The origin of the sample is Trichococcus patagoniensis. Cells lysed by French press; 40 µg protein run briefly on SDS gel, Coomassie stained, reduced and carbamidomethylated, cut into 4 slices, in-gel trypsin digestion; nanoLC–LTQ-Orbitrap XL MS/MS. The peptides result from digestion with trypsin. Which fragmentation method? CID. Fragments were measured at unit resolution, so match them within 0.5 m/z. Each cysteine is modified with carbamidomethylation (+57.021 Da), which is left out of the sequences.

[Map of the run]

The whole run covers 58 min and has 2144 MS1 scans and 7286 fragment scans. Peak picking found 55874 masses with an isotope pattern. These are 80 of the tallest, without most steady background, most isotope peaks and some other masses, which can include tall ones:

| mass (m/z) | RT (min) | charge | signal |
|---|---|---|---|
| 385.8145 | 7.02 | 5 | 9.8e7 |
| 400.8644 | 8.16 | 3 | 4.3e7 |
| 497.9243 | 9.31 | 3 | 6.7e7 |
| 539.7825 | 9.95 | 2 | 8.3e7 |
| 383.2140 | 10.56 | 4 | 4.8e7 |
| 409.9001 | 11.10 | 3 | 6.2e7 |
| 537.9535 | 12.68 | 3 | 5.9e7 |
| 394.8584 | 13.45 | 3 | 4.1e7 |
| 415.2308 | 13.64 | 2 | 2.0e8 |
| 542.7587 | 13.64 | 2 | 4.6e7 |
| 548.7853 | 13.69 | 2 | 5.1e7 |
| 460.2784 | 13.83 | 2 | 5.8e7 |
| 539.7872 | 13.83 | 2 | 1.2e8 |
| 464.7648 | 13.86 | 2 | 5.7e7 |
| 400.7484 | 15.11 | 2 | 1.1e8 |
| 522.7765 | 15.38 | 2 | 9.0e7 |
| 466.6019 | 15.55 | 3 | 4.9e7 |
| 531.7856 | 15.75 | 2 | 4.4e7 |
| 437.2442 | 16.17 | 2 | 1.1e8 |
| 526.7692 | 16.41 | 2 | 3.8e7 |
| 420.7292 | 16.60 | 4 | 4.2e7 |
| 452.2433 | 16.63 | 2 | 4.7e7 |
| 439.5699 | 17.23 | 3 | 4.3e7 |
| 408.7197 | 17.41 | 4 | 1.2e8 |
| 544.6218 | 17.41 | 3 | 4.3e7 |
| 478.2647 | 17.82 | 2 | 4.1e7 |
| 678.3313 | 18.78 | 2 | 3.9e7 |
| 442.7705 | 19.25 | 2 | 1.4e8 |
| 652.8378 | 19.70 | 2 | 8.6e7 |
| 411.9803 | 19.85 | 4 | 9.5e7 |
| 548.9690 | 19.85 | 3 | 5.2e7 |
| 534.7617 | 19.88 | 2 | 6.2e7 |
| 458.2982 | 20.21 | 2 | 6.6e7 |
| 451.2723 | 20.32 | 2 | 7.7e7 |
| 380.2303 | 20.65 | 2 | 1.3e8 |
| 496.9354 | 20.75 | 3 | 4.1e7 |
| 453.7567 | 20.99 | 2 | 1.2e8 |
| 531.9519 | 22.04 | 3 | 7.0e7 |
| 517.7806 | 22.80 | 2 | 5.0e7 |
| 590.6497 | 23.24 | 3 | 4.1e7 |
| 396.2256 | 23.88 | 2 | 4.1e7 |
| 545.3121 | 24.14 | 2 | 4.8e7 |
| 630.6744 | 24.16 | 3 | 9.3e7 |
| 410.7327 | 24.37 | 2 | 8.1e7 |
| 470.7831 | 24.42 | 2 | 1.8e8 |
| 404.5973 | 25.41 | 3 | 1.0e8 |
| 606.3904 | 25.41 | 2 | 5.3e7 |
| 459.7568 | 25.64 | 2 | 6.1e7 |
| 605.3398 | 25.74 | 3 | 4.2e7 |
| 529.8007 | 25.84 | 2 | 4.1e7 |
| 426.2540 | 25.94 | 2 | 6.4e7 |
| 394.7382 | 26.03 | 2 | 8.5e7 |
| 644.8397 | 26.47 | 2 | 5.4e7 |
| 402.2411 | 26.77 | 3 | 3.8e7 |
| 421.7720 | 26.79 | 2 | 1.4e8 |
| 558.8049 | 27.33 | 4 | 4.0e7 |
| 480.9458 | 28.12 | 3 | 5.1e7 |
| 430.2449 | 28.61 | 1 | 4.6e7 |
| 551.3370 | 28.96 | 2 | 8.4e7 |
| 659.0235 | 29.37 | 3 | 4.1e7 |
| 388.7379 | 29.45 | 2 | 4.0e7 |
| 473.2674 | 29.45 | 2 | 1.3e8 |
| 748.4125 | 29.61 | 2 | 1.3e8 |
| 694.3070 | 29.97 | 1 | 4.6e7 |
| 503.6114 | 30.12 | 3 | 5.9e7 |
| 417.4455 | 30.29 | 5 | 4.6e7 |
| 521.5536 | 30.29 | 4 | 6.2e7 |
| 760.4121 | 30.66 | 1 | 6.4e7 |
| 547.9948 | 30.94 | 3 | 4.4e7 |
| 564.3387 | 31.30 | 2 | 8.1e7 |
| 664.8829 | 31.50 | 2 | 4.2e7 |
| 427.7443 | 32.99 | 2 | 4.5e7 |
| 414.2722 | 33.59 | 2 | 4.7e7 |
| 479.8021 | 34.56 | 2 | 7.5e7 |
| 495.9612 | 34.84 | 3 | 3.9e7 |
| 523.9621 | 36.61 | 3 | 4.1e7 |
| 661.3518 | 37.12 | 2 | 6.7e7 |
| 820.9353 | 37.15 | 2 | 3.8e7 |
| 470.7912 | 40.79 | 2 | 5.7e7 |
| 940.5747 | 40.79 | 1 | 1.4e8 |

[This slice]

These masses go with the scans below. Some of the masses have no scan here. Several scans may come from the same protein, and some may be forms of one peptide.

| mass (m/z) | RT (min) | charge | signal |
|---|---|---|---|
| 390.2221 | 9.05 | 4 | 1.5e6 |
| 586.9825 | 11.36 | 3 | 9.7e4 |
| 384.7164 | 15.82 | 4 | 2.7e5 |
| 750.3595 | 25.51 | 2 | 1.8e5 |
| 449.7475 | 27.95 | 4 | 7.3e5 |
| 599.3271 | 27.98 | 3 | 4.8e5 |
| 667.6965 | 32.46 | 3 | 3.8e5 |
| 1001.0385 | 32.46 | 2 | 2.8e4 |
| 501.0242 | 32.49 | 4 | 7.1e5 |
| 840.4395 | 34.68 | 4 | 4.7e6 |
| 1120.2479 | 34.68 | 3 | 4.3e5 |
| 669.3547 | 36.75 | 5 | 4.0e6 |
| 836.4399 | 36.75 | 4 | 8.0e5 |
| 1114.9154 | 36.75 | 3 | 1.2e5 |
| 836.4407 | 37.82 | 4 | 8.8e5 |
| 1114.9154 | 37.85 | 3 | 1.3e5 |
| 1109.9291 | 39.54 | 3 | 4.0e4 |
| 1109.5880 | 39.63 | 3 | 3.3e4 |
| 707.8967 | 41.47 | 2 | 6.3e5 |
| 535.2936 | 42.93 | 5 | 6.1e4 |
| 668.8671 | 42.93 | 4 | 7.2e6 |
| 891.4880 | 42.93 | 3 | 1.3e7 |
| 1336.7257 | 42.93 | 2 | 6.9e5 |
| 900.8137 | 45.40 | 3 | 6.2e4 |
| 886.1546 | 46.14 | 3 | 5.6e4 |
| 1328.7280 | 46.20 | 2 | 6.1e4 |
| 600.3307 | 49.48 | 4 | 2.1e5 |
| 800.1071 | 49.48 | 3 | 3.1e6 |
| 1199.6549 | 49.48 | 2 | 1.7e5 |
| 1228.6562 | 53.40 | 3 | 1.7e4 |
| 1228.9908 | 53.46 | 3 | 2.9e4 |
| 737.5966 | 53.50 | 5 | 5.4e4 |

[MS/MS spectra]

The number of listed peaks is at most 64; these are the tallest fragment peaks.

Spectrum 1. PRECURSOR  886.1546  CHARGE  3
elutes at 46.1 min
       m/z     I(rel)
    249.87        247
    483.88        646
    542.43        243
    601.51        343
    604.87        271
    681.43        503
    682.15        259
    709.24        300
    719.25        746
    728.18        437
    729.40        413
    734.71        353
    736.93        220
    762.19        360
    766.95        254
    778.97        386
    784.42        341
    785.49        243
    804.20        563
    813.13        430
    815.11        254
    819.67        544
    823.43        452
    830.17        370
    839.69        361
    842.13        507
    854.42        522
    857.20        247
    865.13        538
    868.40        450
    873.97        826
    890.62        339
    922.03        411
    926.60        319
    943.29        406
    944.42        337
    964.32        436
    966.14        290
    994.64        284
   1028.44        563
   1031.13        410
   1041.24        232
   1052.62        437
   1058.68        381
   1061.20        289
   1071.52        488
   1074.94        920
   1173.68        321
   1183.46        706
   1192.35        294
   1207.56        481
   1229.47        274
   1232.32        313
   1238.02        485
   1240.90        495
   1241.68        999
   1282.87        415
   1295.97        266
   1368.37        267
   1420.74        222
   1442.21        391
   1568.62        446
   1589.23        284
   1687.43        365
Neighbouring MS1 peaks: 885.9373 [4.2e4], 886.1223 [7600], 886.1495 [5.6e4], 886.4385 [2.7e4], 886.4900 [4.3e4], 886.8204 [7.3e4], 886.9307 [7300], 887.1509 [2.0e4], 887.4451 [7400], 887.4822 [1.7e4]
Assignments:
ion	m/z
b25++	1241.68
b11	1052.62
y11++	601.51
y13++	709.24
b24++	1192.35
b18++	857.20
Putative IDs:
- AVVELAGIADITSKSLGSNTPINMVR (prob. 90%)
Source protein: Small ribosomal subunit protein uS5 (rpsE, A0A2T5IP79)

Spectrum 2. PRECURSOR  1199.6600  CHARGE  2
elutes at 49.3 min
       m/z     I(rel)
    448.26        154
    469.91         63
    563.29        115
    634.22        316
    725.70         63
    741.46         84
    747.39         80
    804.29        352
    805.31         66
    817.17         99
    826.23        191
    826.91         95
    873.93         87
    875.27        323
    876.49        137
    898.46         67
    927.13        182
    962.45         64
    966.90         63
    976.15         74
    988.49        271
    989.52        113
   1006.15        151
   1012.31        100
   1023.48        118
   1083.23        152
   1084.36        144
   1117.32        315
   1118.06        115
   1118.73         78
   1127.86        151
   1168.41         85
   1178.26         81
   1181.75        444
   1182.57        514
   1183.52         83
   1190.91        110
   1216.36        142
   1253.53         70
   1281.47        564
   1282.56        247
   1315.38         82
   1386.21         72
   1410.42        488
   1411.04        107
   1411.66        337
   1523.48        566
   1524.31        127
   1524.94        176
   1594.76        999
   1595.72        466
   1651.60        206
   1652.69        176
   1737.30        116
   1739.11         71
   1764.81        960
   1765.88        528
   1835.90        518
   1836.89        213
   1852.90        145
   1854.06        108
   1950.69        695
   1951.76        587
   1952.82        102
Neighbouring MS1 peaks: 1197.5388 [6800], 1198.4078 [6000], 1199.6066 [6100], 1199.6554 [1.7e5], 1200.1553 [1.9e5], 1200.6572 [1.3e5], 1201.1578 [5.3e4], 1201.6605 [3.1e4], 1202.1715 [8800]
Assignments:
ion	m/z
b18	1594.76
b20	1764.81
b22	1950.69
b22 iso1	1951.76
b17	1523.48
b15	1281.47
b20 iso1	1765.88
b21	1835.90
b14	1182.57
b16	1410.42
b18 iso1	1595.72
y8	804.29
y9	875.27
y6	634.22
y11	1117.32
y10	988.49
b15 iso1	1282.56
b21 iso1	1836.89
b19	1651.60
b19++	826.23
y19++	927.13
b19 iso1	1652.69
y4	448.26
b13 or b24++	1083.23
y24++	1127.86
y21++	1006.15
y19	1852.90
y12	1216.36
b17 iso1	1524.31
y5	563.29
y10 iso1	989.52
y19 iso1	1854.06
b12	1012.31
b14 iso1	1183.52
y13	1315.38
y7	747.39
y24-H2O++	1118.73
b22++	976.15
a15	1253.53
y18++	898.46
y8 iso1	805.31
y20++	962.45
b22-H2O++	966.90
Putative IDs:
- SGSGVSAGGPVRAVVELAGIADITSK (prob. 99%)
Source protein: Small ribosomal subunit protein uS5 (rpsE, A0A2T5IP79)

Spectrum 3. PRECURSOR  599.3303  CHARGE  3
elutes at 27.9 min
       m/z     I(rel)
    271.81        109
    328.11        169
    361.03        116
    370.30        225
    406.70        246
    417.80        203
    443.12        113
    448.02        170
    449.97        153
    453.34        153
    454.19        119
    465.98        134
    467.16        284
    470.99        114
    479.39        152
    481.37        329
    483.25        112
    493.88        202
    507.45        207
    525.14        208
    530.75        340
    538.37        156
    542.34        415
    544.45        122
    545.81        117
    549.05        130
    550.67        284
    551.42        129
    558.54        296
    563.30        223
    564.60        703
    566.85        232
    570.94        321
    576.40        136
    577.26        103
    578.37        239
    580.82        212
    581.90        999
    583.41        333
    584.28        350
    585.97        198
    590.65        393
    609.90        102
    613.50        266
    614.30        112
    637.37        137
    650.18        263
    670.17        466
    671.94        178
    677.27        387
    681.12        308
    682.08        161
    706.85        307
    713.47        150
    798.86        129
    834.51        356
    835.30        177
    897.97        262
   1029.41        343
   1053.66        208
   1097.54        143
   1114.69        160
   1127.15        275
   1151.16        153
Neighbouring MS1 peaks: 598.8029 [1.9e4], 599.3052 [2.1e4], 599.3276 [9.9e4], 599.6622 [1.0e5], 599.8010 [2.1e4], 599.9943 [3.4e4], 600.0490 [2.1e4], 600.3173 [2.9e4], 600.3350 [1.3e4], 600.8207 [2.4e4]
Assignments:
ion	m/z
b6	670.17
y15++	834.51
y9	1029.41
b5	570.94
y11++	613.50
y4	493.88
y8++ or b8++	449.97
Putative IDs:
- KSLIEVPMSESTIPHK (prob. 99%)
Source protein: Small ribosomal subunit protein uS5 (rpsE, A0A2T5IP79)

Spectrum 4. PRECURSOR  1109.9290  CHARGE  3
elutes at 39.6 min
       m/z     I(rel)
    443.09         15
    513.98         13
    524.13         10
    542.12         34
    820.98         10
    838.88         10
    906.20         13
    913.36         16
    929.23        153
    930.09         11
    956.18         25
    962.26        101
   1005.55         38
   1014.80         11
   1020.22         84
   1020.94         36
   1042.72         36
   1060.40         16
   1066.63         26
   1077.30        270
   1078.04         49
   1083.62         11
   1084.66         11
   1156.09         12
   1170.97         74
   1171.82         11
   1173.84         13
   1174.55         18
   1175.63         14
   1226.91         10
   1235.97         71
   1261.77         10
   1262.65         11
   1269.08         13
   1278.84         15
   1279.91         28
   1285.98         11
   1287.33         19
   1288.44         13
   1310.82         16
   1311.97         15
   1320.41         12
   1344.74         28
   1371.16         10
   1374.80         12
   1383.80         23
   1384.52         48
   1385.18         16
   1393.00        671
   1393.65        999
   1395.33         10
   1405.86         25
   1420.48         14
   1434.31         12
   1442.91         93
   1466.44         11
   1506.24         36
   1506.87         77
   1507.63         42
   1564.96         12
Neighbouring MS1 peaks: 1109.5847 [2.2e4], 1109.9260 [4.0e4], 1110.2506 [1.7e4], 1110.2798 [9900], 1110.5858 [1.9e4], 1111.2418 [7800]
Assignments:
ion	m/z
y26++	1393.65
y20++ or b20++	1077.30
y26+++	929.23
y27+++ or b27+++	962.26
y27++ or b27++	1442.91
y19++	1020.22
b28++	1506.87
y22++	1170.97
y23++	1235.97
b13	1384.52
b5	542.12
y25++	1344.74
Putative IDs:
- SLIEVPMSESTIPHKVIGSFCGGNVMLKPAK at M+1 (prob. 95%)
Source protein: Small ribosomal subunit protein uS5 (rpsE, A0A2T5IP79)

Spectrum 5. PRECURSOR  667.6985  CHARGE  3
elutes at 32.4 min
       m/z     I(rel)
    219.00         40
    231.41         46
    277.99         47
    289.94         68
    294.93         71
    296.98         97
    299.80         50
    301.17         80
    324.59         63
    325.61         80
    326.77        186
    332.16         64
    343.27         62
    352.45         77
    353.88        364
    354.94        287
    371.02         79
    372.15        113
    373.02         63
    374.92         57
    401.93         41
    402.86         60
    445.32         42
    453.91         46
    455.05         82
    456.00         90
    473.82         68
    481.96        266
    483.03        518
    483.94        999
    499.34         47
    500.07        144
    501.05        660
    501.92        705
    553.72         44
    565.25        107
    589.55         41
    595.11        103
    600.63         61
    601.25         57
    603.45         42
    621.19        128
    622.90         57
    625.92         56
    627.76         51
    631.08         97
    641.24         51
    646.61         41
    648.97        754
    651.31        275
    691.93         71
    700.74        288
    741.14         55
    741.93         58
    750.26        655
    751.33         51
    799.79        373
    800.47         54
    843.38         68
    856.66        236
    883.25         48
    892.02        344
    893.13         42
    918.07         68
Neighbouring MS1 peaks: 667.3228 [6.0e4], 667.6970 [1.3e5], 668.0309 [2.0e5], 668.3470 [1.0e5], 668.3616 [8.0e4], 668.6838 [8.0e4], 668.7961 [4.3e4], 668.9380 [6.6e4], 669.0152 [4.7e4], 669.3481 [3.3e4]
Assignments:
ion	m/z
y15+++	501.05
y15++	750.26
y16++	799.79
y18++	892.02
y14++	700.74
y13++	651.31
y17++	856.66
y11++	565.25
y18+++	595.11
y10+++	325.61
b6++	301.17
b6	601.25
y12++	622.90
b2	219.00
Putative IDs:
- FAALVVVGDRNGHVGFGTGK (prob. 90%)
Source protein: Small ribosomal subunit protein uS5 (rpsE, A0A2T5IP79)

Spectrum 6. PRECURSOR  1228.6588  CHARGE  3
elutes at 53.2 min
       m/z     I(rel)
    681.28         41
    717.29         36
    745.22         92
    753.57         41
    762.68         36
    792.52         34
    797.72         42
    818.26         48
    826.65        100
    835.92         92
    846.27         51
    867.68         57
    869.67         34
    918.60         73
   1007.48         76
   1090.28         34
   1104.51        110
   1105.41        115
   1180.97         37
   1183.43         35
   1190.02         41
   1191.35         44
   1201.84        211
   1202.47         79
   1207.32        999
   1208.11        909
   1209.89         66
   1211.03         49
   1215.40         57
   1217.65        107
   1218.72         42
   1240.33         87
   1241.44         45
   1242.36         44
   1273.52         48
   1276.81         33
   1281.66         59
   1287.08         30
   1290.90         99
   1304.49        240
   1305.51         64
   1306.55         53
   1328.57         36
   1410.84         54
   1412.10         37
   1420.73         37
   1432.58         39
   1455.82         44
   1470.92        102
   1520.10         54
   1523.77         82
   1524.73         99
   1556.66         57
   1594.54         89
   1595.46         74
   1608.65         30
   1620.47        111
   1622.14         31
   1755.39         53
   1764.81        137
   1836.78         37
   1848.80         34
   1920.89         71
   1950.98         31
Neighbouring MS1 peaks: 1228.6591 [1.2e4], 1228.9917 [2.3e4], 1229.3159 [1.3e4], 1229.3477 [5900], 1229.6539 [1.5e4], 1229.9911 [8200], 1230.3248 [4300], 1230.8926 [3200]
Relative to scan 2, this peptide measures about 1285.65 Da heavier. Recurring here: that scan's b17, b18, b19++, b20 and b22. Shifted by that mass: scan 2's y5 to 1848.80 (y17 here).
Assignments:
ion	m/z
y12	1304.49
y23++	1201.84
b20	1764.81
y15	1620.47
y10	1104.51
y11	1217.65
b19++	826.65
b28++	1290.90
y6	745.22
b18	1594.54
b17	1523.77
b18 iso1	1595.46
b21++	918.60
y12 iso1	1305.51
b37++	1755.39
y7	846.27
y11 iso1	1218.72
y13	1432.58
y17	1848.80
b22	1950.98
Putative IDs:
- SGSGVSAGGPVRAVVELAGIADITSKSLGSNTPINM[Oxidation]VR (prob. 90%)
Source protein: Small ribosomal subunit protein uS5 (rpsE, A0A2T5IP79)

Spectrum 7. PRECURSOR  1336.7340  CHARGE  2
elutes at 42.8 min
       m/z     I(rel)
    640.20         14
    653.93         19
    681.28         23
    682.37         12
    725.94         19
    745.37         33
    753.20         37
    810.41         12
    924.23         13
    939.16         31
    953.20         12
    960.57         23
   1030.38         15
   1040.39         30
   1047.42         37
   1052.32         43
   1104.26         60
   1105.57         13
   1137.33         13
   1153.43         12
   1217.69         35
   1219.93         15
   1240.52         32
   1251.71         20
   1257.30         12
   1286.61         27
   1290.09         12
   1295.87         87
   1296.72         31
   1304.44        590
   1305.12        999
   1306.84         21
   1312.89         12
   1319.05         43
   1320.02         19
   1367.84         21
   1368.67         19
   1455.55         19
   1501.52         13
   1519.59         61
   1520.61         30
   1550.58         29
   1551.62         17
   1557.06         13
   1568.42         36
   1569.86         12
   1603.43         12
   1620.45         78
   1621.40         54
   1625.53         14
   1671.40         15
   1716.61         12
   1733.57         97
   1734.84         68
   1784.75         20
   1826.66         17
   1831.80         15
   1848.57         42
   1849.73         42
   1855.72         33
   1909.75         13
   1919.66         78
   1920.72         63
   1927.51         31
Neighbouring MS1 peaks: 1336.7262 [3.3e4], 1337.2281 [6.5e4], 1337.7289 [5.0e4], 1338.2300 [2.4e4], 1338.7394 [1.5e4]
Relative to scan 6, this peptide measures about 1011.50 Da lighter. The peaks in common include that scan's y6, y10, y12, y15 and y17. Moved by the same mass: that scan's b20 to 753.20 (b8 here), b22 to 939.16 (b10 here).
Assignments:
ion	m/z
y12	1304.44
y16	1733.57
y15	1620.45
y18	1919.66
y18 iso1	1920.72
y14	1519.59
y10	1104.26
y15 iso1	1621.40
b11	1052.32
y17 iso1	1849.73
y17	1848.57
y9	1047.42
b8	753.20
y6	745.37
b13	1240.52
b10	939.16
y14 iso1	1520.61
b16-H2O	1550.58
Putative IDs:
- AVVELAGIADITSKSLGSNTPINM[Oxidation]VR (prob. 99%)
Source protein: Small ribosomal subunit protein uS5 (rpsE, A0A2T5IP79)

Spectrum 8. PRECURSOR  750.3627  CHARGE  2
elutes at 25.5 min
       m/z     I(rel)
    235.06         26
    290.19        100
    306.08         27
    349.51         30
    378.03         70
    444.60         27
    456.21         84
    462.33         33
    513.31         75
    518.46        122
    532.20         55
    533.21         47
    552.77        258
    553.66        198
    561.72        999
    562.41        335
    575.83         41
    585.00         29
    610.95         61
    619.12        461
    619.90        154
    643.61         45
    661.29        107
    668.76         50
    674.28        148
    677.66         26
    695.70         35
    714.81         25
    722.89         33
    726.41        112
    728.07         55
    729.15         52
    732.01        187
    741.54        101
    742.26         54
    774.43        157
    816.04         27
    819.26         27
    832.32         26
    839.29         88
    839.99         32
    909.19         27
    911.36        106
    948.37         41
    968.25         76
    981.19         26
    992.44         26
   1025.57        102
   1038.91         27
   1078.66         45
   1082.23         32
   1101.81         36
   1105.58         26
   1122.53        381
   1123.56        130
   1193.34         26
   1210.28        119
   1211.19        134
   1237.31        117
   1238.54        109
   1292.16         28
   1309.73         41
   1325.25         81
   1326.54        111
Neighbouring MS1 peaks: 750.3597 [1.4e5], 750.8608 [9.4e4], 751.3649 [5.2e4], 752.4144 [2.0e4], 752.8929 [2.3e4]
Assignments:
ion	m/z
y9++	561.72
y10++	619.12
y9	1122.53
y9-H2O++	552.77
y6	774.43
y9 iso1	1123.56
y10	1237.31
b6	726.41
y5	661.29
y7	911.36
y8	1025.57
precursor-H2O++	741.54
y2	290.19
b7	839.29
y7++	456.21
b8	968.25
y8++	513.31
b3	378.03
y4	532.20
a2	235.06
y9-NH3	1105.58
Putative IDs:
- YVDPNHIELEDR (prob. 99%)
Source protein: Small ribosomal subunit protein uS5 (rpsE, A0A2T5IP79)

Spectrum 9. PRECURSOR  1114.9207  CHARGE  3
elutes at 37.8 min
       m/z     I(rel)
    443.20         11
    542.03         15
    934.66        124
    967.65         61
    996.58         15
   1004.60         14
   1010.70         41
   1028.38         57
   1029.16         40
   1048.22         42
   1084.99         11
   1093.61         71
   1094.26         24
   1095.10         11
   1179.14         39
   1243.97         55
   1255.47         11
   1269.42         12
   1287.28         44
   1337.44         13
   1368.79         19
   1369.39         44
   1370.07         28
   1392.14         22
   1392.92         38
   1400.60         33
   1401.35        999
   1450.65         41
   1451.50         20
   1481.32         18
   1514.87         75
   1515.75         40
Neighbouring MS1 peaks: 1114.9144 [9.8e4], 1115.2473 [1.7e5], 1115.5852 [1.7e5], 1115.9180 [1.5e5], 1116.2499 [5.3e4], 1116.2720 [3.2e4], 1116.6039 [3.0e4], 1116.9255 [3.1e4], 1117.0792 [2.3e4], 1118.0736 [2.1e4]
Assignments:
ion	m/z
y26++	1401.35
y26+++	934.66
y19++	1028.38
y23++	1243.97
b12	1287.28
y29+++	1048.22
y22++	1179.14
y26-H2O++	1392.14
b5	542.03
y12	1337.44
Putative IDs:
- SLIEVPMSESTIPHKVIGSFCGGNVM[Oxidation]LKPAK (prob. 90%)
Source protein: Small ribosomal subunit protein uS5 (rpsE, A0A2T5IP79)

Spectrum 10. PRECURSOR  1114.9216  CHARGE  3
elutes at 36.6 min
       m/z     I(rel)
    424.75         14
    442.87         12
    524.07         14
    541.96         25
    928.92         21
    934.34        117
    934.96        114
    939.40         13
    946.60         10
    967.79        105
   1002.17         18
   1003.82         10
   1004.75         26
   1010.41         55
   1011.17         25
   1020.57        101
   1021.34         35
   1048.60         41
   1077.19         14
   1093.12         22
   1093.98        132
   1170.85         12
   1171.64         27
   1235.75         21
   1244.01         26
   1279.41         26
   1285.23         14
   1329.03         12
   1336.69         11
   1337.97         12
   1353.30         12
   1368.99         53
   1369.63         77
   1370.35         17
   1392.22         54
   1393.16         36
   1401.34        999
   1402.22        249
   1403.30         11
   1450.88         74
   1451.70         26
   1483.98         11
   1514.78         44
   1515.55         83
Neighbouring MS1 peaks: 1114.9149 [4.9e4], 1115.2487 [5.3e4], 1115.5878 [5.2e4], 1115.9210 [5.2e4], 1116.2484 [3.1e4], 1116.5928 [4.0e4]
Same precursor as scan 9. A modification may sit on another residue here, which would move the fragments between the two sites. Recurring here: scan 9's y26++, y26+++ and y29+++.
Assignments:
ion	m/z
y26++	1401.34
y26+++	934.96
y19++	1020.57
y28++	1515.55
y26-H2O++	1392.22
b28++	1514.78
y29+++	1048.60
y23++	1235.75
Putative IDs:
- SLIEVPM[Oxidation]SESTIPHKVIGSFCGGNVMLKPAK (prob. 90%)
Source protein: Small ribosomal subunit protein uS5 (rpsE, A0A2T5IP79)

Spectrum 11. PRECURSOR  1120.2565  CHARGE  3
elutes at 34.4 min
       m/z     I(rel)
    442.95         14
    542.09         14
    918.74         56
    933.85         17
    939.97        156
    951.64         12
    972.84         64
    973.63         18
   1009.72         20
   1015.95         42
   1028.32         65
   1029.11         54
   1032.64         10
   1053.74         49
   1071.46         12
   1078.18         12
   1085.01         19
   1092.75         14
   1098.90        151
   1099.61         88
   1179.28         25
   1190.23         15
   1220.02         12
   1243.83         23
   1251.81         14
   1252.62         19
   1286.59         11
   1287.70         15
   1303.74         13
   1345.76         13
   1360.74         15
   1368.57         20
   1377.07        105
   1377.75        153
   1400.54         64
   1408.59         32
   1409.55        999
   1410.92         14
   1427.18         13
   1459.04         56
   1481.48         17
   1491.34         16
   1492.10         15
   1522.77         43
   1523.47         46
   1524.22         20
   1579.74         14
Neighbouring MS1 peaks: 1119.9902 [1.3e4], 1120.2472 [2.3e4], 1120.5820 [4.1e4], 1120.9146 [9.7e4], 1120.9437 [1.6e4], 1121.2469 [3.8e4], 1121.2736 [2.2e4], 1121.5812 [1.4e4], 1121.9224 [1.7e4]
Compared with scan 10, this peptide measures about 16.00 Da heavier. Shifted by that mass, divided by the ion's charge: that scan's b28++ to 1522.77, y23++ to 1243.83, y26++ to 1409.55, y29+++ to 1053.74.
Assignments:
ion	m/z
y26++	1409.55
b17++ or y26+++	939.97
y29+++	1053.74
b28++	1522.77
y22++	1179.28
y23++	1243.83
Putative IDs:
- SLIEVPM[Oxidation]SESTIPHKVIGSFCGGNVM[Oxidation]LKPAK (prob. 99%)
Source protein: Small ribosomal subunit protein uS5 (rpsE, A0A2T5IP79)

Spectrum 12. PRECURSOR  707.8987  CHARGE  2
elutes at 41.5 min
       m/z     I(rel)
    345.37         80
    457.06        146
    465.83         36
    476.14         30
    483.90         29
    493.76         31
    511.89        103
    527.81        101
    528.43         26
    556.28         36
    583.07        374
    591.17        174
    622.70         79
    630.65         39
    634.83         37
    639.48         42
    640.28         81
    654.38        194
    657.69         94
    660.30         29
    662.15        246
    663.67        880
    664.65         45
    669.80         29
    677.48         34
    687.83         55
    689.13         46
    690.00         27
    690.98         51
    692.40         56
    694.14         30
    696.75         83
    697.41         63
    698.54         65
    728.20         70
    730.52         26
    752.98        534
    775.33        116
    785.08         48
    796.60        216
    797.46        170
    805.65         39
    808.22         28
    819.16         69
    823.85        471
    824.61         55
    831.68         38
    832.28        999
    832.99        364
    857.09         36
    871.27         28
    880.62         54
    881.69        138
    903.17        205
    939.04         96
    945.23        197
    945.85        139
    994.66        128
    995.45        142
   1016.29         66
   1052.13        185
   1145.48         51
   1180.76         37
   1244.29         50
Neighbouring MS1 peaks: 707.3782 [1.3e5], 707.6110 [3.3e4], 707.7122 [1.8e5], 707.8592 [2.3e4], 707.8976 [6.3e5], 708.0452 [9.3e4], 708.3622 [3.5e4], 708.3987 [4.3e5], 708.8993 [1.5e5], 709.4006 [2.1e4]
Relative to scan 7, this peptide measures about 1257.67 Da lighter. Recurring here: that scan's b8, b10 and b11. Moved by the same mass: that scan's y16 to 476.14 (y4 here), y17 to 591.17 (y5 here), y18 to 662.15 (y6 here).
Assignments:
ion	m/z
y8	832.28
b8	752.98
b6	583.07
y6	662.15
y9	903.17
b11	1052.13
y5	591.17
y7	775.33
b5	511.89
b10	939.04
b7	640.28
y12++	622.70
y10	1016.29
y11	1145.48
y12	1244.29
y4	476.14
Putative IDs:
- AVVELAGIADITS[Formyl]K (prob. 50%)
- AVVELAGIADIT[Formyl]SK (prob. 35%)
Source protein: Small ribosomal subunit protein uS5 (rpsE, A0A2T5IP79)

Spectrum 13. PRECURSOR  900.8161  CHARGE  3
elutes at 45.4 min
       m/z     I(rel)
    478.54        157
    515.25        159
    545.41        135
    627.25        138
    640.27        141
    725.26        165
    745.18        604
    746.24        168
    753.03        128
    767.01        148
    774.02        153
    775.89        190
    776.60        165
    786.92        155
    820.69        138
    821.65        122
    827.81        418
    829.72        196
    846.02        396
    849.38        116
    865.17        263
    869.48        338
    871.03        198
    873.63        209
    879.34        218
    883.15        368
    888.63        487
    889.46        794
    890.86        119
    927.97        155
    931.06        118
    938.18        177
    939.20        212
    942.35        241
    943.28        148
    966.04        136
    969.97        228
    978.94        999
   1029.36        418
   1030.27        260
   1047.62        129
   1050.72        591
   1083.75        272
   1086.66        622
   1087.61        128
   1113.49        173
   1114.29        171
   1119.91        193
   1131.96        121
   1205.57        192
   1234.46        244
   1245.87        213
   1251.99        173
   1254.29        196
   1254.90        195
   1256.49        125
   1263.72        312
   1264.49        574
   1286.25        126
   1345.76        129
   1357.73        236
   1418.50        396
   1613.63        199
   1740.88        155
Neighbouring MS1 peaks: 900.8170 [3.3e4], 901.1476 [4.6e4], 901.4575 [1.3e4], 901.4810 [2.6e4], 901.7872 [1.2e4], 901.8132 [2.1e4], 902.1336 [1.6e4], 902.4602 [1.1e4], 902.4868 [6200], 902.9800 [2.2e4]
Assignments:
ion	m/z
b20++	978.94
y6	745.18
b17++	827.81
y7	846.02
b25++	1263.72
b22++	1083.75
b10	939.20
b18++	871.03
y6 iso1	746.24
a8	725.26
b19++	927.97
b18	1740.88
y14++	774.02
b7	640.27
b8	753.03
Putative IDs:
- AVVELAGIADITS[Formyl]KSLGSNTPINM[Oxidation]VR (prob. 15%)
- AVVELAGIADITSKS[Formyl]LGSNTPINM[Oxidation]VR (prob. 15%)
- AVVELAGIADIT[Formyl]SKSLGSNTPINM[Oxidation]VR (prob. 5%)
Source protein: Small ribosomal subunit protein uS5 (rpsE, A0A2T5IP79), if the peptide is right

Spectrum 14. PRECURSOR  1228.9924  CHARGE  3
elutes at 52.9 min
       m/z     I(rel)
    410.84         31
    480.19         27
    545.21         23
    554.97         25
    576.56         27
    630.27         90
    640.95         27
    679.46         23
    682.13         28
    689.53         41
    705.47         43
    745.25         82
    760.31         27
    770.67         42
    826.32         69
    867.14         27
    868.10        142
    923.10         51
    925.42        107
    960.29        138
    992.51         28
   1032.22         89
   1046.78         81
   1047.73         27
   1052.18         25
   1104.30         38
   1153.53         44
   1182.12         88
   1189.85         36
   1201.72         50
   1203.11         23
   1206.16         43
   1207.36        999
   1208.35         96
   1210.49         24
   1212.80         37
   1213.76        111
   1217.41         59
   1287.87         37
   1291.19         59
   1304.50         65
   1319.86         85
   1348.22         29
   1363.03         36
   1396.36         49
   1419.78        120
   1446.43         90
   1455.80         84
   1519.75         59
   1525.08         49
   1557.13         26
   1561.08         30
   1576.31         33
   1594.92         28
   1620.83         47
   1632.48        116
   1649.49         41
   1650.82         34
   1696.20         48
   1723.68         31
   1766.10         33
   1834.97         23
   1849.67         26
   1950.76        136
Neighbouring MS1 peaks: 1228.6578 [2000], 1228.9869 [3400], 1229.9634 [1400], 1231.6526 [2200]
Assignments:
ion	m/z
y8	960.29
b22	1950.76
b31++	1419.78
b35++	1632.48
y17++	925.42
y5-H2O	630.27
b23++	1032.22
y6	745.25
y31+++	1046.78
b19++	826.32
y12	1304.50
y11	1217.41
y14	1519.75
y15	1620.83
y10	1104.30
y14++	760.31
Putative IDs:
- SGSGVSAGGPVRAVVELAGIADITSKSLGSNTPINM[Oxidation]VR at M+1 (prob. 90%)
Source protein: Small ribosomal subunit protein uS5 (rpsE, A0A2T5IP79)

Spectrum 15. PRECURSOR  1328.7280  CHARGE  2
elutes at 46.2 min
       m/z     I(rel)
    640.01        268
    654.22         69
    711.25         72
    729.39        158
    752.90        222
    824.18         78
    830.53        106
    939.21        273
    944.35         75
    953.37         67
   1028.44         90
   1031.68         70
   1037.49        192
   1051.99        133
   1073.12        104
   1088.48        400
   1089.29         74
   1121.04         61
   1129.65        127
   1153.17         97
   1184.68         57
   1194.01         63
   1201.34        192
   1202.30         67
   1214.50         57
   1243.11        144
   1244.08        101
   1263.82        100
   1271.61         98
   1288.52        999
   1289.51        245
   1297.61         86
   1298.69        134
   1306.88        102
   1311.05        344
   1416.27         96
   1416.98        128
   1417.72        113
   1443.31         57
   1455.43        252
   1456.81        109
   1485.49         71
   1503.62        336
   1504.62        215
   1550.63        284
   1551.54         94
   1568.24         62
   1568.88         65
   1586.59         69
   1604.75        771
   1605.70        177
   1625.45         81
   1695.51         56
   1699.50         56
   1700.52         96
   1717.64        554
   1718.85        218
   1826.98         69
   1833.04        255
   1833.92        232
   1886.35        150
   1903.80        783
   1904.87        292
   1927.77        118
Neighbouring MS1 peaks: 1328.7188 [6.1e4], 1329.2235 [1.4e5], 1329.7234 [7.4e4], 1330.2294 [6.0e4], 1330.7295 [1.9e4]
Compared with scan 7, the neutral mass is about 16.01 Da lighter. The peaks in common include scan 7's b10. Shifted by that mass: that scan's y6 to 729.39, y10 to 1088.48, y12 to 1288.52, y14 to 1503.62, y15 to 1604.75.
Assignments:
ion	m/z
y12	1288.52
y18	1903.80
y15	1604.75
y16	1717.64
y10	1088.48
y14	1503.62
y18 iso1	1904.87
b16-H2O	1550.63
b10	939.21
b7	640.01
b15	1455.43
y12 iso1	1289.51
y14 iso1	1504.62
y20++	1037.49
y11	1201.34
y15 iso1	1605.70
y6	729.39
y22++	1129.65
b20	1927.77
y7	830.53
y21++	1073.12
y12-NH3	1271.61
b16-H2O iso1	1551.54
y20-H2O++	1028.44
b9	824.18
y8	944.35
y10 iso1	1089.29
y6-H2O	711.25
y14-H2O	1485.49
b19	1826.98
y15-H2O	1586.59
y11 iso1	1202.30
b16	1568.88
y23++	1194.01
Putative IDs:
- AVVELAGIADITSKSLGSNTPINMVR (prob. 99%)
Source protein: Small ribosomal subunit protein uS5 (rpsE, A0A2T5IP79)

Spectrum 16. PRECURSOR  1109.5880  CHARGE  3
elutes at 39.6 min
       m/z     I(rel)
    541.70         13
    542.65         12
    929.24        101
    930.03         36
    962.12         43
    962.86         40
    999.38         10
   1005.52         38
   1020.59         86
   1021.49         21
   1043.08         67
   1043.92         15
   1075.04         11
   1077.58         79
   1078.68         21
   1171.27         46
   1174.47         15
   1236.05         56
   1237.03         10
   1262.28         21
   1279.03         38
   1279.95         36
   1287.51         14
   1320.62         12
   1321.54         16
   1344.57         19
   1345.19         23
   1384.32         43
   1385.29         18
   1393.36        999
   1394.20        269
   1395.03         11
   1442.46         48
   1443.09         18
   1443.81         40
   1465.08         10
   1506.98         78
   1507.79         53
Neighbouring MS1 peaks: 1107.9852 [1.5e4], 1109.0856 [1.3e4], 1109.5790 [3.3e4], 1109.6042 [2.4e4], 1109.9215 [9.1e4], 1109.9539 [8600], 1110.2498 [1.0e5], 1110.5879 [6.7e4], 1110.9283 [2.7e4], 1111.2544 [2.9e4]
Compared with scan 9, this peptide measures about 16.00 Da lighter. Moved by the same mass, divided by the ion's charge: scan 9's y19++ to 1020.59, y22++ to 1171.27, y23++ to 1236.05, y26++ to 1393.36, y26+++ to 929.24.
Assignments:
ion	m/z
y26++	1393.36
y26+++	929.24
y19++	1020.59
b28++	1506.98
y29+++	1043.08
y23++	1236.05
y22++	1171.27
y26-H2O++	1384.32
y24++	1279.03
b24-H2O++	1262.28
Putative IDs:
- SLIEVPMSESTIPHKVIGSFCGGNVMLKPAK (prob. 90%)
Source protein: Small ribosomal subunit protein uS5 (rpsE, A0A2T5IP79)

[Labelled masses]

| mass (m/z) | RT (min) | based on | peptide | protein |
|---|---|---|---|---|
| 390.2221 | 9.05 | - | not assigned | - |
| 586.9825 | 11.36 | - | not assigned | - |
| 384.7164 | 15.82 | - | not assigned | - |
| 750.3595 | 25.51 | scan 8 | YVDPNHIELEDR | rpsE |
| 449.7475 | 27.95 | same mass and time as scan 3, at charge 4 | KSLIEVPMSESTIPHK | rpsE |
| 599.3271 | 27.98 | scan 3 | KSLIEVPMSESTIPHK | rpsE |
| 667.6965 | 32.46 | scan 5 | FAALVVVGDRNGHVGFGTGK | rpsE |
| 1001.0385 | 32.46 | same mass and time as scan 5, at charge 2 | FAALVVVGDRNGHVGFGTGK | rpsE |
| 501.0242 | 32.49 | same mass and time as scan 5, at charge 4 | FAALVVVGDRNGHVGFGTGK | rpsE |
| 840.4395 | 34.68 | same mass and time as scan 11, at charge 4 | SLIEVPM[Oxidation]SESTIPHKVIGSFCGGNVM[Oxidation]LKPAK | rpsE |
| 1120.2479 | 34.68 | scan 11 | SLIEVPM[Oxidation]SESTIPHKVIGSFCGGNVM[Oxidation]LKPAK | rpsE |
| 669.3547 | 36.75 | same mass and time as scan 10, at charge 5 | SLIEVPM[Oxidation]SESTIPHKVIGSFCGGNVMLKPAK | rpsE |
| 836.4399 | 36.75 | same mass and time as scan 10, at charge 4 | SLIEVPM[Oxidation]SESTIPHKVIGSFCGGNVMLKPAK | rpsE |
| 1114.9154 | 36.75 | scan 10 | SLIEVPM[Oxidation]SESTIPHKVIGSFCGGNVMLKPAK | rpsE |
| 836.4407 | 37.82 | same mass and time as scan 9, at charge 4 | SLIEVPMSESTIPHKVIGSFCGGNVM[Oxidation]LKPAK | rpsE |
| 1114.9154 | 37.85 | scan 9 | SLIEVPMSESTIPHKVIGSFCGGNVM[Oxidation]LKPAK | rpsE |
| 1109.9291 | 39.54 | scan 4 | SLIEVPMSESTIPHKVIGSFCGGNVMLKPAK at M+1 | rpsE |
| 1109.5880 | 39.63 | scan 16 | SLIEVPMSESTIPHKVIGSFCGGNVMLKPAK | rpsE |
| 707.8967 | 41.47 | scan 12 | AVVELAGIADITS[Formyl]K (site uncertain) | rpsE |
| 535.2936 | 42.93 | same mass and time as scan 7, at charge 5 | AVVELAGIADITSKSLGSNTPINM[Oxidation]VR | rpsE |
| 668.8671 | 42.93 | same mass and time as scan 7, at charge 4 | AVVELAGIADITSKSLGSNTPINM[Oxidation]VR | rpsE |
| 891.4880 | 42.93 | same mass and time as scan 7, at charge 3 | AVVELAGIADITSKSLGSNTPINM[Oxidation]VR | rpsE |
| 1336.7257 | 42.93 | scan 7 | AVVELAGIADITSKSLGSNTPINM[Oxidation]VR | rpsE |
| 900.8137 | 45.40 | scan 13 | AVVELAGIADITS[Formyl]KSLGSNTPINM[Oxidation]VR (only a guess) | rpsE, if the peptide is right |
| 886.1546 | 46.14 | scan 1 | AVVELAGIADITSKSLGSNTPINMVR | rpsE |
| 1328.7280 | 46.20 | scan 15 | AVVELAGIADITSKSLGSNTPINMVR | rpsE |
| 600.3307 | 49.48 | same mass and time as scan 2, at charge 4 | SGSGVSAGGPVRAVVELAGIADITSK | rpsE |
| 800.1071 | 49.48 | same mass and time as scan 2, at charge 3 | SGSGVSAGGPVRAVVELAGIADITSK | rpsE |
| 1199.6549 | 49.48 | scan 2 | SGSGVSAGGPVRAVVELAGIADITSK | rpsE |
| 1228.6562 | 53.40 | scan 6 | SGSGVSAGGPVRAVVELAGIADITSKSLGSNTPINM[Oxidation]VR | rpsE |
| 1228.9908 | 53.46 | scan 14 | SGSGVSAGGPVRAVVELAGIADITSKSLGSNTPINM[Oxidation]VR at M+1 | rpsE |
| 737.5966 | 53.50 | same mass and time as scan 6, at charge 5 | SGSGVSAGGPVRAVVELAGIADITSKSLGSNTPINM[Oxidation]VR | rpsE |

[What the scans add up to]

- Scans 1, 2, 3, 4, 5, 6, 7, 8, 9, 10, 11, 12, 14, 15 and 16: 8 peptides of Small ribosomal subunit protein uS5 (rpsE, A0A2T5IP79). These scans cover residues 3-14, 33-52 and 69-138 of its 166 residues. Scan 13 may belong here too.